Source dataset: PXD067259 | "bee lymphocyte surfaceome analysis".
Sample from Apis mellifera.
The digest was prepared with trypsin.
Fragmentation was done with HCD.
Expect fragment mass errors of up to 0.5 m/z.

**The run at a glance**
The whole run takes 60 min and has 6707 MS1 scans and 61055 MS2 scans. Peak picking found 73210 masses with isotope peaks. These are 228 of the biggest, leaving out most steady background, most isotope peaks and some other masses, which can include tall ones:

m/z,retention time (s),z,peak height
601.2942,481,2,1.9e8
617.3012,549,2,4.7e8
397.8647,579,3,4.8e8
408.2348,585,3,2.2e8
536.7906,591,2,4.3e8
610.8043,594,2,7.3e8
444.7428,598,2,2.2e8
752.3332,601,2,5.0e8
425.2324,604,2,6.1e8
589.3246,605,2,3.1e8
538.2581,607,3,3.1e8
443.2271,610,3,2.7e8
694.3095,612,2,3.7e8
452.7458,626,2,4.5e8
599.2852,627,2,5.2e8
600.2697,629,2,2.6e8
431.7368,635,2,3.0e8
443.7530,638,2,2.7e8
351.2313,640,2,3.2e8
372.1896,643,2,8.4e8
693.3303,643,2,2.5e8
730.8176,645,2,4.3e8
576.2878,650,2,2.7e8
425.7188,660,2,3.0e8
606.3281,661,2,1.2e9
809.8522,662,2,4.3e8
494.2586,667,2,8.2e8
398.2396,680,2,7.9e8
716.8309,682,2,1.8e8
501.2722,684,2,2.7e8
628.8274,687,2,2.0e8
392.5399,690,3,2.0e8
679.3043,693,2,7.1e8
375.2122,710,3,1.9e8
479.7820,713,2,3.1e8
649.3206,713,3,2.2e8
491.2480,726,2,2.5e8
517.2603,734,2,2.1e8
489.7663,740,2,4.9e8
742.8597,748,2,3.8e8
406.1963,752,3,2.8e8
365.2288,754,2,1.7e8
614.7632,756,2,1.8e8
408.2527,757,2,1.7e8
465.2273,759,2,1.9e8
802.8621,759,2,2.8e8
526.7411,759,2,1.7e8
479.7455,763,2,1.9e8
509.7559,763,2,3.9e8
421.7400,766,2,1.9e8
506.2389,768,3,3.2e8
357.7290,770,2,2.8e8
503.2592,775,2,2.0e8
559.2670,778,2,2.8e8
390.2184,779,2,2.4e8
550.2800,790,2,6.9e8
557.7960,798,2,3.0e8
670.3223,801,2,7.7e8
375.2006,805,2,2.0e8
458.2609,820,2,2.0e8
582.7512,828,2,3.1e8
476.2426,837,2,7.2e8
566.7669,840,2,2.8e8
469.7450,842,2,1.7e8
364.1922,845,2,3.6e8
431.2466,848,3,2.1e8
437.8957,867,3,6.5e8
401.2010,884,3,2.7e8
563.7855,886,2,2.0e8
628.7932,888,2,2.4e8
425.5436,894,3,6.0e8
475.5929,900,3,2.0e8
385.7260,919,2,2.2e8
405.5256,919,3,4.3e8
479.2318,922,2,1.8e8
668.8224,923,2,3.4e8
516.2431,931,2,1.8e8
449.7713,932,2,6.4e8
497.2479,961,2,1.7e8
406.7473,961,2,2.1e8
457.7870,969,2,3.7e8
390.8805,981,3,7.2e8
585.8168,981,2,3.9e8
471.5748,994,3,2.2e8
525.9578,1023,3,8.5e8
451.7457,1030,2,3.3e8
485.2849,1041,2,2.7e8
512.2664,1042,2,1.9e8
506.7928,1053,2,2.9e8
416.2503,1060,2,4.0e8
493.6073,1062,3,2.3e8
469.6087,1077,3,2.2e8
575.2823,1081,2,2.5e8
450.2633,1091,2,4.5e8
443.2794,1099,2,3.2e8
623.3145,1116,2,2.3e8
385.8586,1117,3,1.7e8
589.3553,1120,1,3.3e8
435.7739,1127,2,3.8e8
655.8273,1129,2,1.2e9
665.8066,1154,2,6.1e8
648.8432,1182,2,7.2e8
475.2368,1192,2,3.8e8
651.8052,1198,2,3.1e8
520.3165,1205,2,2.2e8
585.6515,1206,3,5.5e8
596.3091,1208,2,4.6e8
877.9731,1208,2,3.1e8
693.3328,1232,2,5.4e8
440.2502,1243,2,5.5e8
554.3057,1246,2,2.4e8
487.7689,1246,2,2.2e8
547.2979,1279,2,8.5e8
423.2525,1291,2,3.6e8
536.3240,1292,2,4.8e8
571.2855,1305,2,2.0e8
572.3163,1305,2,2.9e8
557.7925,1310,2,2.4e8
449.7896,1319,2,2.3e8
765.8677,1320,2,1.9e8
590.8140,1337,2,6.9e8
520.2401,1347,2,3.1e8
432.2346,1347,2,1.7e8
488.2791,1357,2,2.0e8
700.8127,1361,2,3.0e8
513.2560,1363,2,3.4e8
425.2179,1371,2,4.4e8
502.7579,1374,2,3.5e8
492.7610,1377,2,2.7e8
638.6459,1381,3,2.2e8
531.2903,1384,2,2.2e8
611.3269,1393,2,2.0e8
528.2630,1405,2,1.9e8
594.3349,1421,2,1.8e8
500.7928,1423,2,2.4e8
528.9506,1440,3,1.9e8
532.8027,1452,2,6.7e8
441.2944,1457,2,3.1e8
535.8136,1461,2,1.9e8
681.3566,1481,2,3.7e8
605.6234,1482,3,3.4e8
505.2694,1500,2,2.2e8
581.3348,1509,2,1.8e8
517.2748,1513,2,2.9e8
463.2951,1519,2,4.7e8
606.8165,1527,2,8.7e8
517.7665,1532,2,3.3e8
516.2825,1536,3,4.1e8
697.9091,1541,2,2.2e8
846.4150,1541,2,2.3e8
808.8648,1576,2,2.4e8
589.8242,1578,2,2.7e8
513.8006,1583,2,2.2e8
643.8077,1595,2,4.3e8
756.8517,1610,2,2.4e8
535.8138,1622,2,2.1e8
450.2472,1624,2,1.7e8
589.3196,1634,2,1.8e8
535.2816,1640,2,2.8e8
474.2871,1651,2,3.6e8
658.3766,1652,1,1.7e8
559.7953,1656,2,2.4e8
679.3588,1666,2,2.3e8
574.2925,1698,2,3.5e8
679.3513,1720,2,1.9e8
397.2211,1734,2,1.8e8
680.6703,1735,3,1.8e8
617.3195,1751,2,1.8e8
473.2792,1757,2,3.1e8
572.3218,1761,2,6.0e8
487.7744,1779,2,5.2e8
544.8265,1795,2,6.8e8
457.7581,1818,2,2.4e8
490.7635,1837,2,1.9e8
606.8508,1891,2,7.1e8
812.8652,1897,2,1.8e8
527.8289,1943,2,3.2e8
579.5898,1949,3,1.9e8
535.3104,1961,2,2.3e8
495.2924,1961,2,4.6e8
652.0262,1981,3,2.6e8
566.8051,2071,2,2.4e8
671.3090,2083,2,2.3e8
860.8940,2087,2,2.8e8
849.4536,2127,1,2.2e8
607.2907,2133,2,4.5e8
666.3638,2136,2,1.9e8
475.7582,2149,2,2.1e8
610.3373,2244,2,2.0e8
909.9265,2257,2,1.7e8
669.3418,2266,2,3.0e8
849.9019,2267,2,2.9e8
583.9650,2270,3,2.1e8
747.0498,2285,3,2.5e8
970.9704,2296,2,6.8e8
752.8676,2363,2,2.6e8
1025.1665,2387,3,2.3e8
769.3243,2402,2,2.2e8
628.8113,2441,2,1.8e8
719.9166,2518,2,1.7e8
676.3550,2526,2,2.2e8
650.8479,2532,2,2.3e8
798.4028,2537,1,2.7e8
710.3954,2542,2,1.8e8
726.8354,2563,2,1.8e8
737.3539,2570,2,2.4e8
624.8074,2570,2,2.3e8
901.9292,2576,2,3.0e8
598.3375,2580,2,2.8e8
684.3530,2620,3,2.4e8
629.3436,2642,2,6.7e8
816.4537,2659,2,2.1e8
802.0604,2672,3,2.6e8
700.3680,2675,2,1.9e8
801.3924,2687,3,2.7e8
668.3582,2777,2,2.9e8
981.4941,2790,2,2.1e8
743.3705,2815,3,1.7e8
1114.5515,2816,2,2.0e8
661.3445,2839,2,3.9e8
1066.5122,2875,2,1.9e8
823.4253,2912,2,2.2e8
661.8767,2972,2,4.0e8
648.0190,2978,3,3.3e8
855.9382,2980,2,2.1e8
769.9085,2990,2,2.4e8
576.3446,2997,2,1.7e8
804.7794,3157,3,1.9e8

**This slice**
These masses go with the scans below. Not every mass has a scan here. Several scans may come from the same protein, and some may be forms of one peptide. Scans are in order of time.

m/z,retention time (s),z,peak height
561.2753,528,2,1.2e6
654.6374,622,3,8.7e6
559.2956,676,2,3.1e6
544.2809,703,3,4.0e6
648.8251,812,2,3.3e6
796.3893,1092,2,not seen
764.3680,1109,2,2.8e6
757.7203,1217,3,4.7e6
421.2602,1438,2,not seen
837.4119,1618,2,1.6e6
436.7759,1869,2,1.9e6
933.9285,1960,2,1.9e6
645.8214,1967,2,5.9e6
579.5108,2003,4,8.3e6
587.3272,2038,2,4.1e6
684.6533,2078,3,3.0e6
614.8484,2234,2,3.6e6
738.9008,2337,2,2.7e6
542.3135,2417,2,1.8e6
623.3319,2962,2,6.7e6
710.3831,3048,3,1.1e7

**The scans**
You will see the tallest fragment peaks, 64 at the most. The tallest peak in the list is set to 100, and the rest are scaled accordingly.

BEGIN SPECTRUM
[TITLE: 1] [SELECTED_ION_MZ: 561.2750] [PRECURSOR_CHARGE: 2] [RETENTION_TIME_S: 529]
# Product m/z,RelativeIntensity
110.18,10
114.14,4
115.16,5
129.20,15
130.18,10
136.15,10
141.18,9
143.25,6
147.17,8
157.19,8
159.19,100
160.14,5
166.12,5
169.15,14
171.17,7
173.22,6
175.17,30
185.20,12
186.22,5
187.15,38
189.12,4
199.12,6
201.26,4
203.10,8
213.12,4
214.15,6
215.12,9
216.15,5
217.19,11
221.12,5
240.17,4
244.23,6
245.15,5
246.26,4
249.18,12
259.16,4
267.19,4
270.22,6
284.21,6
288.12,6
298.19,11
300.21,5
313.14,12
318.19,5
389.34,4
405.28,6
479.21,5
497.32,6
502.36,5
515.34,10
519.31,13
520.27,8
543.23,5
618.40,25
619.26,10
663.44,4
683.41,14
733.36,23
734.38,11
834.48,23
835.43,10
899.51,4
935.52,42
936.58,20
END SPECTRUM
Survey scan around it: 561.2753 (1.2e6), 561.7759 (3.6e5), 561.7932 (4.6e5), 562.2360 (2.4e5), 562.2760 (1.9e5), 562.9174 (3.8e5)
Ion assignments:
175.17: y1
405.28: y3
519.31: y4
618.40: y5
733.36: y6
834.48: y7
935.52: y8
187.15: b2
288.12: b3
389.34: b4
157.19: y1-H2O
502.36: y4-NH3
169.15: b2-H2O
270.22: b3-H2O
159.19: a2
619.26: y5 M+1
734.38: y6 M+1
835.43: y7 M+1
936.58: y8 M+1
Ranking: {"SVTTDVNTER": "99%"}

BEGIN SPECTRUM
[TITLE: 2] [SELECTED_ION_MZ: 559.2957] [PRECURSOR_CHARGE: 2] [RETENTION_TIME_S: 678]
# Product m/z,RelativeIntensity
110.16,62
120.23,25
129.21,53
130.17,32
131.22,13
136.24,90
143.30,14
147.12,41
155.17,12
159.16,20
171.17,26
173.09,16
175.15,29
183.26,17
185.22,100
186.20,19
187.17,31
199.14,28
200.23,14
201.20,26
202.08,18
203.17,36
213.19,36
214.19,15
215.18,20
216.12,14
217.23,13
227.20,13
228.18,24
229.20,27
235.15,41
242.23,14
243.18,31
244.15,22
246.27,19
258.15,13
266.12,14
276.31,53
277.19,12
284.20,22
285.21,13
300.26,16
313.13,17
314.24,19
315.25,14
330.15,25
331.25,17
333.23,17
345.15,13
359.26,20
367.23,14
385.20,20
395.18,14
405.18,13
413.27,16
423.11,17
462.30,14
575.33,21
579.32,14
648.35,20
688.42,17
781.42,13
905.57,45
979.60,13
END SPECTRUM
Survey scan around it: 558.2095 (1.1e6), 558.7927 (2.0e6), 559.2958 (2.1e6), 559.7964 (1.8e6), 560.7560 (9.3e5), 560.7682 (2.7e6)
Ion assignments:
175.15: y1
276.31: y2
462.30: y4
575.33: y5
905.57: y8
213.19: b2
258.15: y2-H2O
185.22: a2
Ranking: {"IVNSEIADTR": "98%"}

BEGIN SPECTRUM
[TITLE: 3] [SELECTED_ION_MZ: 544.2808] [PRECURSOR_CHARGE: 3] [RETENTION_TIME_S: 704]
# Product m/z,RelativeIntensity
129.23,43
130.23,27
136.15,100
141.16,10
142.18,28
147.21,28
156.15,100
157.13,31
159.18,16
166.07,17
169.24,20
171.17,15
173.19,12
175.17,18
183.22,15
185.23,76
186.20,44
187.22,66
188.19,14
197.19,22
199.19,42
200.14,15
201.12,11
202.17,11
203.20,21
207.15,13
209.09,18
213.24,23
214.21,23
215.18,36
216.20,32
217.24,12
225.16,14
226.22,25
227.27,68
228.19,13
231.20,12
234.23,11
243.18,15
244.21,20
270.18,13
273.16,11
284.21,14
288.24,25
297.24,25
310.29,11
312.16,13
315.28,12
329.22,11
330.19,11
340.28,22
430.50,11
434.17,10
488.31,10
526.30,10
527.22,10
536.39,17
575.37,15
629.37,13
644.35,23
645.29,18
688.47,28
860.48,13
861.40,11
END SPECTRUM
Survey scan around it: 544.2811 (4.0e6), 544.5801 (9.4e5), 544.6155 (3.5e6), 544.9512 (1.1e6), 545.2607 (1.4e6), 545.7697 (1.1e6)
Ion assignments:
156.15: y1
227.27: y2
340.28: y3
536.39: y5
215.18: b2
329.22: b3
629.37: b6
197.19: b2-H2O
187.22: a2
Ranking: {"ITNVNSQNHSPVIAH": "99%"}

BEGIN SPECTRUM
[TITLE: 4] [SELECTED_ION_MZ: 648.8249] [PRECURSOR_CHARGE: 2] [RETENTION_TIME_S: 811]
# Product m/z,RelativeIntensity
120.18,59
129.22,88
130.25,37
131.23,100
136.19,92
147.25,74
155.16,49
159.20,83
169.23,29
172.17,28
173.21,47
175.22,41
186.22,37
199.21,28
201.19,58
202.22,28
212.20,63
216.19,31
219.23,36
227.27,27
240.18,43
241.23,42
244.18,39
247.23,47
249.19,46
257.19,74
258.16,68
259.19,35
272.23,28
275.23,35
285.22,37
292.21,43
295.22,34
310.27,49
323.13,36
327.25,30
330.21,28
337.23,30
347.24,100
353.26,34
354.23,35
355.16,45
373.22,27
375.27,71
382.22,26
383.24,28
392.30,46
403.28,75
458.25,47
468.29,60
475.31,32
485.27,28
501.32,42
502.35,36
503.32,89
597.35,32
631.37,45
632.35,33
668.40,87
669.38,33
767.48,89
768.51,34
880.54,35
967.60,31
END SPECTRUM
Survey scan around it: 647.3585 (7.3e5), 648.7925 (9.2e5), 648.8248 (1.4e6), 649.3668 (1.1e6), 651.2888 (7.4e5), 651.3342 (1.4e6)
Ion assignments:
147.25: y1
310.27: y2
468.29: y4
597.35: y5
668.40: y6
767.48: y7
880.54: y8
967.60: y9
159.20: b2
216.19: b3
330.21: b4
129.22: y1-H2O
292.21: y2-H2O
131.23: a2
136.19: Y immonium
669.38: y6 M+1
768.51: y7 M+1
Ranking: {"SAGNSLVAEGTYK": "99%"}

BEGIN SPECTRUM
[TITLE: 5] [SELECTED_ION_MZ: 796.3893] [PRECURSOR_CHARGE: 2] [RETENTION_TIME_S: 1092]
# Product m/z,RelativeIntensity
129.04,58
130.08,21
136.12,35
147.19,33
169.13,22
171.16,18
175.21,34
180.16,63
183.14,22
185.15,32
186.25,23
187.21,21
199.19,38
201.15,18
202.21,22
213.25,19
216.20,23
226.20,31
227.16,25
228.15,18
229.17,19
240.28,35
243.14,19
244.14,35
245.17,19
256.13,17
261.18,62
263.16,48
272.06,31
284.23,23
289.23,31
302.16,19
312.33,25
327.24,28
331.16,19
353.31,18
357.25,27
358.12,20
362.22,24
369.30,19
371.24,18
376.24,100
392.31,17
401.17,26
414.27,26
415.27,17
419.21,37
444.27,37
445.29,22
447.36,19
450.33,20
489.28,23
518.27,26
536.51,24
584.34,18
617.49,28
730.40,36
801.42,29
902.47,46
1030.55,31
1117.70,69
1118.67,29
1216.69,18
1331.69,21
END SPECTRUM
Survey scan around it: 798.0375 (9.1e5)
Ion assignments:
175.21: y1
289.23: y2
489.28: y4
617.49: y5
730.40: y6
801.42: y7
902.47: y8
1030.55: y9
1117.70: y10
1216.69: y11
1331.69: y12
261.18: b2
376.24: b3
392.31: y7-H2O++
243.14: b2-H2O
447.36: a4
401.17: y7++ or y3-NH3
1118.67: y10 M+1
Ranking: {"LM(+15.99)DVSQTALQAENR": "99%"}

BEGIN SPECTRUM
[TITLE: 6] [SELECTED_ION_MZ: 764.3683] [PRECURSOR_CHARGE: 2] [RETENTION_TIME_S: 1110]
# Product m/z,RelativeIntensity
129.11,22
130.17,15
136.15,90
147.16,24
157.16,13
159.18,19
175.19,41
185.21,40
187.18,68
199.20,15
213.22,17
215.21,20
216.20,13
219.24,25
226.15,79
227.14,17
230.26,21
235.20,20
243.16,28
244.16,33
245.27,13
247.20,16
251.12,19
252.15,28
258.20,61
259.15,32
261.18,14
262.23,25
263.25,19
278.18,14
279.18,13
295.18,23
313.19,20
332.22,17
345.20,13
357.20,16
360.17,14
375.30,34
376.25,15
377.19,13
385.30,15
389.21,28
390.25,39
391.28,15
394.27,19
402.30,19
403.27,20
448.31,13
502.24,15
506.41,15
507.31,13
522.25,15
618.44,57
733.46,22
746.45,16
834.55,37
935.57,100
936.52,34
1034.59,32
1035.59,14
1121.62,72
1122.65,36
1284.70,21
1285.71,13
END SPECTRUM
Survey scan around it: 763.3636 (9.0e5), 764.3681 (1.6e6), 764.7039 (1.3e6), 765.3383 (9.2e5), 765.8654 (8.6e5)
Relative to scan 1, this peptide measures about 406.19 Da heavier. Recurring here: scan 1's y1, y5, y6, y7 and y8.
Ion assignments:
175.19: y1
618.44: y5
733.46: y6
834.55: y7
935.57: y8
1034.59: y9
1121.62: y10
1284.70: y11
244.16: b3
157.16: y1-H2O
502.24: y4-NH3
226.15: b3-H2O
389.21: b4-H2O
136.15: Y immonium
936.52: y8 M+1
1035.59: y9 M+1
1122.65: y10 M+1
1285.71: y11 M+1
Ranking: {"GSVYSVTTDVNTER": "99%"}

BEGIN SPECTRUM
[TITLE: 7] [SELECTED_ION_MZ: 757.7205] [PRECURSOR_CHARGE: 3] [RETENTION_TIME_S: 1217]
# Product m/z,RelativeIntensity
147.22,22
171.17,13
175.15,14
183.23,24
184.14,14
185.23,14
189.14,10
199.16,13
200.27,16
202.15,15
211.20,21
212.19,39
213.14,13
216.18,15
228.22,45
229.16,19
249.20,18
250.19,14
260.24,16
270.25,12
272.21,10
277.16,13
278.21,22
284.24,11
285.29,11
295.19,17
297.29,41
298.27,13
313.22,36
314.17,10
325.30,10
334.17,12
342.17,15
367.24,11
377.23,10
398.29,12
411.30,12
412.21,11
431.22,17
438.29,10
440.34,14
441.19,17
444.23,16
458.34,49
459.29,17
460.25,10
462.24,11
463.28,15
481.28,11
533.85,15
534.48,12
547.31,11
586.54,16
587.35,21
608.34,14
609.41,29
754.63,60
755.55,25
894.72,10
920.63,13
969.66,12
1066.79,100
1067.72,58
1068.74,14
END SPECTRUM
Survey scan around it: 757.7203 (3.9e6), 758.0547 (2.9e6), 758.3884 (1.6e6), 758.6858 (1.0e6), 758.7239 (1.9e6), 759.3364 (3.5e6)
Ion assignments:
147.22: y1
260.24: y2
458.34: y4
586.54: y5
754.63: y7
969.66: y9
1066.79: y10
228.22: b2
342.17: b3
920.63: b9
440.34: y4-H2O
211.20: b2-NH3
411.30: b4-H2O
200.27: a2
459.29: y4 M+1
755.55: y7 M+1
1067.72: y10 M+1
Ranking: {"LNNSTTSSDDGIPNTPAKPTLK": "90%"}

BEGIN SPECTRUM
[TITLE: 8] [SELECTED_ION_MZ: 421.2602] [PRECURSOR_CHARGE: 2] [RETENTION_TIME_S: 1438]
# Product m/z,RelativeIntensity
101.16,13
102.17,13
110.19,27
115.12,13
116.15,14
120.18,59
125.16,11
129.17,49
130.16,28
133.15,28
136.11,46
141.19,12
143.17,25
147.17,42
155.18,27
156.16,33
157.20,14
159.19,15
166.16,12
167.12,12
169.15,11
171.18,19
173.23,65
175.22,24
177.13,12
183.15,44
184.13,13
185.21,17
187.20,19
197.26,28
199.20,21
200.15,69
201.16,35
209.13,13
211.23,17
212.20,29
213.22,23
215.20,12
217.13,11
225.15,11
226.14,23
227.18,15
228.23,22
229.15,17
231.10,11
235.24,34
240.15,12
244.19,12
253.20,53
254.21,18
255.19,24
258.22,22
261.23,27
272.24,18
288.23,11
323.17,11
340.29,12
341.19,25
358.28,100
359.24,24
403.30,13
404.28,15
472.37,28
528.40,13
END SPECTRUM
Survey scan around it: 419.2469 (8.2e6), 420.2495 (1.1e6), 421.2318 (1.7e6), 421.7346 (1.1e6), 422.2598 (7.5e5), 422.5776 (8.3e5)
Ion assignments:
147.17: y1
261.23: y2
358.28: y3
528.40: y5
129.17: y1-H2O
340.29: y3-H2O
183.15: b2-H2O
173.23: a2
359.24: y3 M+1
Ranking: {"LSLGLPNK": "99%"}

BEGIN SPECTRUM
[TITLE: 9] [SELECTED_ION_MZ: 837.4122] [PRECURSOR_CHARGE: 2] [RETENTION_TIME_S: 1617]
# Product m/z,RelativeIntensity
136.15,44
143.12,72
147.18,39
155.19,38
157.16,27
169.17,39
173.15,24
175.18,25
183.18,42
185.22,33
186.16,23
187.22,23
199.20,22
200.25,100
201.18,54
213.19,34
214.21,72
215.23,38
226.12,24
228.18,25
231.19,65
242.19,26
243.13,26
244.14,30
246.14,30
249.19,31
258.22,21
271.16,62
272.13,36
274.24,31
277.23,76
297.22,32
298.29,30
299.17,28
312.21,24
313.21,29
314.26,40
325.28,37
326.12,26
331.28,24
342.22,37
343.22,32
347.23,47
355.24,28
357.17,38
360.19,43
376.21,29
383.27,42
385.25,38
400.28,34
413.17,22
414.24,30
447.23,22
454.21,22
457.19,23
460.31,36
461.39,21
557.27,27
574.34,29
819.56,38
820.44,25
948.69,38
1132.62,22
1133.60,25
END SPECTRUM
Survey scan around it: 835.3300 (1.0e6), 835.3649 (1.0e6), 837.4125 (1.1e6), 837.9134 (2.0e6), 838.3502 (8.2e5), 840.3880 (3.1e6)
Ion assignments:
147.18: y1
347.23: y3
460.31: y4
574.34: y5
819.56: y7
948.69: y8
1132.62: y10
143.12: b2
214.21: b3
342.22: b4
413.17: b5
258.22: y2-H2O
557.27: y5-NH3
314.26: a4
385.25: a5
820.44: y7 M+1
Ranking: {"AAAQAEALENMNIAEK": "99%"}

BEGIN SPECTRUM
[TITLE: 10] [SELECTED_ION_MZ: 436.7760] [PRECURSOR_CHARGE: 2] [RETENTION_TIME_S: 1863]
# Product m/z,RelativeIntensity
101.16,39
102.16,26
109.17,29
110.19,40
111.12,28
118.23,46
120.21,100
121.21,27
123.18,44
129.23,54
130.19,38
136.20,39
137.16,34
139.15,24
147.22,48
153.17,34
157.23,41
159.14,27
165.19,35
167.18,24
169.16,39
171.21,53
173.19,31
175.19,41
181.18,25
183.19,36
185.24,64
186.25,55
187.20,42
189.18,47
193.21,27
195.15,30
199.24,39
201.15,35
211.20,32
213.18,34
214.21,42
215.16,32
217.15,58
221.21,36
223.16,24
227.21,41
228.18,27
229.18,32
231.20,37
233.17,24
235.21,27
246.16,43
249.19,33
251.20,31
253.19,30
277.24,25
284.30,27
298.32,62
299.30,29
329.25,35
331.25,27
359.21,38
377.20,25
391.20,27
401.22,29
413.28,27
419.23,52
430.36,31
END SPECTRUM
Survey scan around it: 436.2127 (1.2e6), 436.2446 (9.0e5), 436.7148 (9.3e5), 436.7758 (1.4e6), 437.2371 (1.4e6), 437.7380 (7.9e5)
Ion assignments:
147.22: y1
246.16: y2
359.21: y3
430.36: y4
217.15: b2
413.28: y4-NH3
189.18: a2
Ranking: {"TDIIALVK": "90%"}

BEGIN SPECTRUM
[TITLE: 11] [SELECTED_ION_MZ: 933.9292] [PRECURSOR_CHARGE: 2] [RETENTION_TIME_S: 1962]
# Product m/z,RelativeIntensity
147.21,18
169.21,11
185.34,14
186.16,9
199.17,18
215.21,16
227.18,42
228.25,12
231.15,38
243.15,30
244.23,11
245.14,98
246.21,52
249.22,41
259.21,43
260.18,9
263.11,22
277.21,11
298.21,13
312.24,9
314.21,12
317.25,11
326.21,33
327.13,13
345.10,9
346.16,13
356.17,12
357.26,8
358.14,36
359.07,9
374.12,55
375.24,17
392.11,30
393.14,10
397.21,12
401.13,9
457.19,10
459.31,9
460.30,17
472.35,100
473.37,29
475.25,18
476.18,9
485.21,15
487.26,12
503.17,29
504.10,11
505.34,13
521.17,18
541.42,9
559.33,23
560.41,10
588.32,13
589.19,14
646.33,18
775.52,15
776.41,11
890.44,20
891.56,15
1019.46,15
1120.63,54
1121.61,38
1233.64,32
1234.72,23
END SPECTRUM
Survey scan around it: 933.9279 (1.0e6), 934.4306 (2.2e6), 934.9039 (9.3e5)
Ion assignments:
147.21: y1
246.21: y2
375.24: y3
472.35: y4
559.33: y5
646.33: y6
775.52: y7
890.44: y8
1019.46: y9
1120.63: y10
1233.64: y11
277.21: b2
392.11: b3
521.17: b4
259.21: b2-H2O
374.12: b3-H2O
503.17: b4-H2O
249.22: a2
393.14: b3 M+1
473.37: y4 M+1
504.10: b4-H2O M+1
560.41: y5 M+1
1121.61: y10 M+1
1234.72: y11 M+1
Ranking: {"EFDELLTEDESSPEVK": "99%"}

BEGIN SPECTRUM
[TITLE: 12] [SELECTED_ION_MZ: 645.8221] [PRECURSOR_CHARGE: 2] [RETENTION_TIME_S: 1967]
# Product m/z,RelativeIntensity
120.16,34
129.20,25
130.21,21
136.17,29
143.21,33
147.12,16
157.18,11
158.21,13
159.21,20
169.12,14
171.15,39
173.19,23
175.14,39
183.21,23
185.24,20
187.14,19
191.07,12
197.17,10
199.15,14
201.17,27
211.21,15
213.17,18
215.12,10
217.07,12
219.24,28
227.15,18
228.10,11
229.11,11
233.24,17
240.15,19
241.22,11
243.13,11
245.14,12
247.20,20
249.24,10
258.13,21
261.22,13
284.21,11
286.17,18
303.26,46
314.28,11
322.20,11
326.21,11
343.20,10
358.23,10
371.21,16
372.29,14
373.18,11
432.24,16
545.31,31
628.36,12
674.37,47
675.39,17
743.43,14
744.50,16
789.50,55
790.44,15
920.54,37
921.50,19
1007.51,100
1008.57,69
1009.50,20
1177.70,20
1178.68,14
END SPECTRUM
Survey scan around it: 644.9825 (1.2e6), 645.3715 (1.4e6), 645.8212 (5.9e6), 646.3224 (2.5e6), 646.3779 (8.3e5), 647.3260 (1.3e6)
Ion assignments:
175.14: y1
303.26: y2
432.24: y3
545.31: y4
674.37: y5
789.50: y6
920.54: y7
1007.51: y8
1177.70: y10
171.15: b2
284.21: b3
371.21: b4
157.18: y1-H2O
286.17: y2-NH3
143.21: a2
343.20: a4
675.39: y5 M+1
790.44: y6 M+1
921.50: y7 M+1
1008.57: y8 M+1
1178.68: y10 M+1
Ranking: {"LGISMDELEQR": "99%"}

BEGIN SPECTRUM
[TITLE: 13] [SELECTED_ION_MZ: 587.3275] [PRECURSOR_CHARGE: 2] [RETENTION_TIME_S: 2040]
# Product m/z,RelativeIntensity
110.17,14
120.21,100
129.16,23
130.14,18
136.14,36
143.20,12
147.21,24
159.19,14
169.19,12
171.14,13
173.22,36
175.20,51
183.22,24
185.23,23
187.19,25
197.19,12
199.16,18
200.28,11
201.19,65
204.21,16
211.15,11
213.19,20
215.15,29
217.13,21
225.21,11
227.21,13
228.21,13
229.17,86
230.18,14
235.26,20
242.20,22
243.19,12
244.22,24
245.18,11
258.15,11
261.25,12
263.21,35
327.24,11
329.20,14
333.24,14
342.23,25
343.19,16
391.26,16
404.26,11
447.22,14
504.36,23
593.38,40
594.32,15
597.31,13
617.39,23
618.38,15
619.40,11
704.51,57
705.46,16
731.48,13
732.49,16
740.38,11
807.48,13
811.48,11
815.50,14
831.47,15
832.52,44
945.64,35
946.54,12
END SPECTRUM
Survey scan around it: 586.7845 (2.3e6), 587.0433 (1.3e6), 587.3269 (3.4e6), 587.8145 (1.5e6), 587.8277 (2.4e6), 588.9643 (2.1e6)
Ion assignments:
175.20: y1
391.26: y3
504.36: y4
617.39: y5
704.51: y6
832.52: y7
945.64: y8
229.17: b2
342.23: b3
815.50: y7-NH3
211.15: b2-H2O
201.19: a2
705.46: y6 M+1
946.54: y8 M+1
Ranking: {"VEIQSLLTDR": "99%"}

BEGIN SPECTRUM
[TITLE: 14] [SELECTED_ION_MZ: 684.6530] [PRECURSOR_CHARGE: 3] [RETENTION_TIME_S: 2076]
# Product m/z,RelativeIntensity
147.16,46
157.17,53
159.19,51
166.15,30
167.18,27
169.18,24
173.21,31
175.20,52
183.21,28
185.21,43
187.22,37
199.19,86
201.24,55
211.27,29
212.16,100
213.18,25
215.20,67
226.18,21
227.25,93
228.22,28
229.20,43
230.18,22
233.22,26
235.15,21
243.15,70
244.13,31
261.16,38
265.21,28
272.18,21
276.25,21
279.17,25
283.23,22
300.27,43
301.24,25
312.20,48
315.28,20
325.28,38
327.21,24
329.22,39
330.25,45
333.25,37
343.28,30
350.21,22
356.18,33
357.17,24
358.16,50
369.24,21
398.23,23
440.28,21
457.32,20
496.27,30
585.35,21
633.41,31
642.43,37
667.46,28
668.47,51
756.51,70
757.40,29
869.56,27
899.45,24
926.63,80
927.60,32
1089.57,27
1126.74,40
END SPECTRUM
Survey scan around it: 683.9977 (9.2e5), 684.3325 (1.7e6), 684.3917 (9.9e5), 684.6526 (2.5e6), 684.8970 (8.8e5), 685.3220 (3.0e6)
Ion assignments:
147.16: y1
333.25: y2
496.27: y3
633.41: y4
1089.57: y8
343.28: b4
265.21: b6++
325.28: b4-H2O
440.28: b5-H2O
315.28: y2-H2O or a4
Ranking: {"GTAIDAYDGVNNDIHYWK": "90%"}

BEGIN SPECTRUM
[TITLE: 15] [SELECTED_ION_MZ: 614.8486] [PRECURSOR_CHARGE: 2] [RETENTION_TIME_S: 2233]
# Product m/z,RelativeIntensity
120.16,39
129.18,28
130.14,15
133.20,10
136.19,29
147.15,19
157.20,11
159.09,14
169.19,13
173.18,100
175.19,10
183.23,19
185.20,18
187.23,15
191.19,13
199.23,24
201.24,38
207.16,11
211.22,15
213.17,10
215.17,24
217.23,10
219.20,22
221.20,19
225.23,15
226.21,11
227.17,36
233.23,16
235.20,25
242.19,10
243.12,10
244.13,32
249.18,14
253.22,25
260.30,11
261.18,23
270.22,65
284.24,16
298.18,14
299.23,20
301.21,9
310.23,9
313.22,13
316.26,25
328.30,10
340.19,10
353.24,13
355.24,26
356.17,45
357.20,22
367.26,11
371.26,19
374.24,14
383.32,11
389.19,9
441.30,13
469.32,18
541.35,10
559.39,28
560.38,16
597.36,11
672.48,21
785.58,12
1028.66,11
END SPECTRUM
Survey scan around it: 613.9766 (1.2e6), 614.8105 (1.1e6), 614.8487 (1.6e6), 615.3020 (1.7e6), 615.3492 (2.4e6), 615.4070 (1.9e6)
Ion assignments:
147.15: y1
261.18: y2
374.24: y3
559.39: y5
672.48: y6
785.58: y7
1028.66: y9
201.24: b2
316.26: b3
129.18: y1-H2O
356.17: y3-H2O
183.23: b2-H2O
298.18: b3-H2O
173.18: a2
Ranking: {"SIDQLIGQLNK": "99%"}

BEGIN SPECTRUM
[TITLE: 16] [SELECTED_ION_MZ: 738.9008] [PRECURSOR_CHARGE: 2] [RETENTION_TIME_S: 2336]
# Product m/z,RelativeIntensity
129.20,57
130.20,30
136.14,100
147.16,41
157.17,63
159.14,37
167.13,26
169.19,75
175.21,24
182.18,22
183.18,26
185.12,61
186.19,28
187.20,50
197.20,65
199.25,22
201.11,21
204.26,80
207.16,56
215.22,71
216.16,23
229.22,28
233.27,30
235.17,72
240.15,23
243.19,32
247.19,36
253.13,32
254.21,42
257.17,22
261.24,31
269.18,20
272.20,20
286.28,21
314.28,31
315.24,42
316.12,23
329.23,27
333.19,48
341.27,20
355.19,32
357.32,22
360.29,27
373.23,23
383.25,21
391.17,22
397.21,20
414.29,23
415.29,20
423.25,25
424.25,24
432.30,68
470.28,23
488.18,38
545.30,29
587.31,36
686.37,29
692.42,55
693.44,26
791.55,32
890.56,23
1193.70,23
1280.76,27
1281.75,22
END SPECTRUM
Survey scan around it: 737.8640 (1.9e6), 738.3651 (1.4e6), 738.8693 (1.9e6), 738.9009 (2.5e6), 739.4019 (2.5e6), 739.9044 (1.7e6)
Ion assignments:
147.16: y1
204.26: y2
333.19: y3
432.30: y4
545.30: y5
692.42: y6
791.55: y7
890.56: y8
1193.70: y11
1280.76: y12
197.20: b2
587.31: b6
686.37: b7
129.20: y1-H2O
414.29: y4-H2O
169.19: a2
693.44: y6 M+1
1281.75: y12 M+1
Ranking: {"VPSSTDVVFIVEGK": "99%"}

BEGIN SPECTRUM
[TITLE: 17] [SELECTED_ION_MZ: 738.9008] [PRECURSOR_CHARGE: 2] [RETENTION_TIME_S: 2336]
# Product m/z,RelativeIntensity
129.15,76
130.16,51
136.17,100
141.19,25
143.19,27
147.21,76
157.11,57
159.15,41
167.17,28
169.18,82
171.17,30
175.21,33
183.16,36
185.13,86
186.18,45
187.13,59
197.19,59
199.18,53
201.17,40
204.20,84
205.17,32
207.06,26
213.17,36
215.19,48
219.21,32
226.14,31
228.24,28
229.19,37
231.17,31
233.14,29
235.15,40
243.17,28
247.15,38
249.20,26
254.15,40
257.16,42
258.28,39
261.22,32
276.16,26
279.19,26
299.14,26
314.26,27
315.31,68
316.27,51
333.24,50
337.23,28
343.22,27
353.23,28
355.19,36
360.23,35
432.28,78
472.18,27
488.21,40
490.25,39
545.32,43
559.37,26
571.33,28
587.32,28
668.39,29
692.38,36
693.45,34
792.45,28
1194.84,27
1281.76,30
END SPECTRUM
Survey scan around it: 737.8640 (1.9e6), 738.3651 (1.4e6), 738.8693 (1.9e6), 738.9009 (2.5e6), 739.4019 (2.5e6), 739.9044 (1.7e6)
The same precursor as scan 16 and at about the same time. The peaks in common include scan 16's b2, b6, y1, y2, y3, y4, y5 and y6.
Ion assignments:
147.21: y1
204.20: y2
333.24: y3
432.28: y4
545.32: y5
692.38: y6
197.19: b2
472.18: b5
587.32: b6
129.15: y1-H2O
353.23: b4-H2O
668.39: b7-H2O
169.18: a2
343.22: a4
559.37: a6
Ranking: {"VPSSTDVVFIVEGK": "99%"}

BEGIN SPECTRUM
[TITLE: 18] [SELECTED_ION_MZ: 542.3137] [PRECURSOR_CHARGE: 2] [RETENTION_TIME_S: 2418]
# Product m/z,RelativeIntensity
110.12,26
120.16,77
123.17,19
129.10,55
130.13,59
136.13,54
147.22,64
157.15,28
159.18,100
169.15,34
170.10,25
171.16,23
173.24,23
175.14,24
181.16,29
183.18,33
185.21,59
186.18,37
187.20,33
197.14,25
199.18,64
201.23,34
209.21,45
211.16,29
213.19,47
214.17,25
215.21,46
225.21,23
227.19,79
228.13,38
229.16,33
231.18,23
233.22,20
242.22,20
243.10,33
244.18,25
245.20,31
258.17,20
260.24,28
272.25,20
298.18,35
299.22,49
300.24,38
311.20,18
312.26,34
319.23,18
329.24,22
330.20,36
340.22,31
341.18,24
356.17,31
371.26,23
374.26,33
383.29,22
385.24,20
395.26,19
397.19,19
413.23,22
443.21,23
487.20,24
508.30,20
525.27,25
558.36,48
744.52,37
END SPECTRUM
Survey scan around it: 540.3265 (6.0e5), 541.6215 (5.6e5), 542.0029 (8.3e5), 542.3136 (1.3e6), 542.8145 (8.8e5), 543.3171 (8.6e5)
Ion assignments:
147.22: y1
260.24: y2
374.26: y3
558.36: y5
744.52: y6
227.19: b2
340.22: b3
242.22: y2-H2O
508.30: b4-H2O
199.18: a2
312.26: a3
159.18: W immonium
Ranking: {"EPIWALNLK": "99%"}

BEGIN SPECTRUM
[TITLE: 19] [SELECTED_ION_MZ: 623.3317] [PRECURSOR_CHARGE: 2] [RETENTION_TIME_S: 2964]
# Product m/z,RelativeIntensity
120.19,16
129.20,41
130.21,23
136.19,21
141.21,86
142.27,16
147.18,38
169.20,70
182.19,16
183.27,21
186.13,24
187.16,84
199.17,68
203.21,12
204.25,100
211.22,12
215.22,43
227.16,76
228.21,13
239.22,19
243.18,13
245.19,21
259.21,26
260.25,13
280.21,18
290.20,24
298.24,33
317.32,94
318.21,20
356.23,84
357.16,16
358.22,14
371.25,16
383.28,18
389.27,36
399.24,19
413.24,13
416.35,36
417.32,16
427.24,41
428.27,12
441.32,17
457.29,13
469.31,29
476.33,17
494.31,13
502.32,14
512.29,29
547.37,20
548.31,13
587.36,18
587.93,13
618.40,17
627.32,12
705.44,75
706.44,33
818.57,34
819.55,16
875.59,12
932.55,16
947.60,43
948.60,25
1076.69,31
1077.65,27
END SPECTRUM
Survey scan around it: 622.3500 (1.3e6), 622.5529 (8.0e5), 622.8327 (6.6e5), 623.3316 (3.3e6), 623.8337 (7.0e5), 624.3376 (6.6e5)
Ion assignments:
147.18: y1
389.27: y3
476.33: y4
932.55: y8
215.22: b2
129.20: y1-H2O
243.18: y2-NH3
371.25: y3-H2O
187.16: a2
Ranking: {"DVVDEIVSELK": "90%"}

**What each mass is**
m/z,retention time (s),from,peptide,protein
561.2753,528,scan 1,SVTTDVNTER,Uncharacterized protein LOC410793 (A0A7M7GX17)
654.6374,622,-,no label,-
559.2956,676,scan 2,IVNSEIADTR,Uncharacterized protein LOC410793 (A0A7M7GX17)
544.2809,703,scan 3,ITNVNSQNHSPVIAH,Uncharacterized abhydrolase domain-containing protein DDB_G0269086 (A0A7M7ILY7)
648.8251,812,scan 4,SAGNSLVAEGTYK,Uncharacterized protein LOC410793 (A0A7M7GX17)
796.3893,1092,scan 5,LM(+15.99)DVSQTALQAENR,Uncharacterized protein LOC410793 (A0A7M7GX17)
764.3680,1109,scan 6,GSVYSVTTDVNTER,Uncharacterized protein LOC410793 (A0A7M7GX17)
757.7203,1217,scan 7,LNNSTTSSDDGIPNTPAKPTLK,Uncharacterized abhydrolase domain-containing protein DDB_G0269086 (A0A7M7ILY7)
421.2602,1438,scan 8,LSLGLPNK,Uncharacterized protein LOC410793 (A0A7M7GX17)
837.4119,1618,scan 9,AAAQAEALENMNIAEK,Uncharacterized abhydrolase domain-containing protein DDB_G0269086 (A0A7M7ILY7)
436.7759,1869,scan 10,TDIIALVK,Uncharacterized protein LOC410793 (A0A7M7GX17)
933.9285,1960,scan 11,EFDELLTEDESSPEVK,Uncharacterized abhydrolase domain-containing protein DDB_G0269086 (A0A7M7ILY7)
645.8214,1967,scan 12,LGISMDELEQR,Uncharacterized protein LOC410793 (A0A7M7GX17)
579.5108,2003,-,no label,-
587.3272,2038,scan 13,VEIQSLLTDR,Uncharacterized protein LOC410793 (A0A7M7GX17)
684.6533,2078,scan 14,GTAIDAYDGVNNDIHYWK,Uncharacterized protein LOC410793 (A0A7M7GX17)
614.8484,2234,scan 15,SIDQLIGQLNK,Uncharacterized protein LOC410793 (A0A7M7GX17)
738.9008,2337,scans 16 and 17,VPSSTDVVFIVEGK,Uncharacterized protein LOC410793 (A0A7M7GX17)
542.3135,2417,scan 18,EPIWALNLK,Uncharacterized protein LOC410793 (A0A7M7GX17)
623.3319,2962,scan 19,DVVDEIVSELK,Uncharacterized protein LOC410793 (A0A7M7GX17)
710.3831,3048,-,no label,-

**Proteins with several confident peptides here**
- Scans 1, 2, 4, 5, 6, 8, 10, 12, 13, 14, 15, 16, 17, 18 and 19: 14 peptides of Uncharacterized protein LOC410793 (LOC410793, A0A7M7GX17). These scans cover residues 164-172, 384-394, 674-683, 964-971, 1127-1139, 1520-1533, 1748-1757, 3329-3354, 3626-3636, 3682-3695, 4059-4072 and 4083-4093 of its 4361 residues.
- Scans 3, 7, 9 and 11: 4 peptides of Uncharacterized abhydrolase domain-containing protein DDB_G0269086 (725761, A0A7M7ILY7). These scans cover residues 194-208, 366-381, 399-420 and 487-502 of its 879 residues.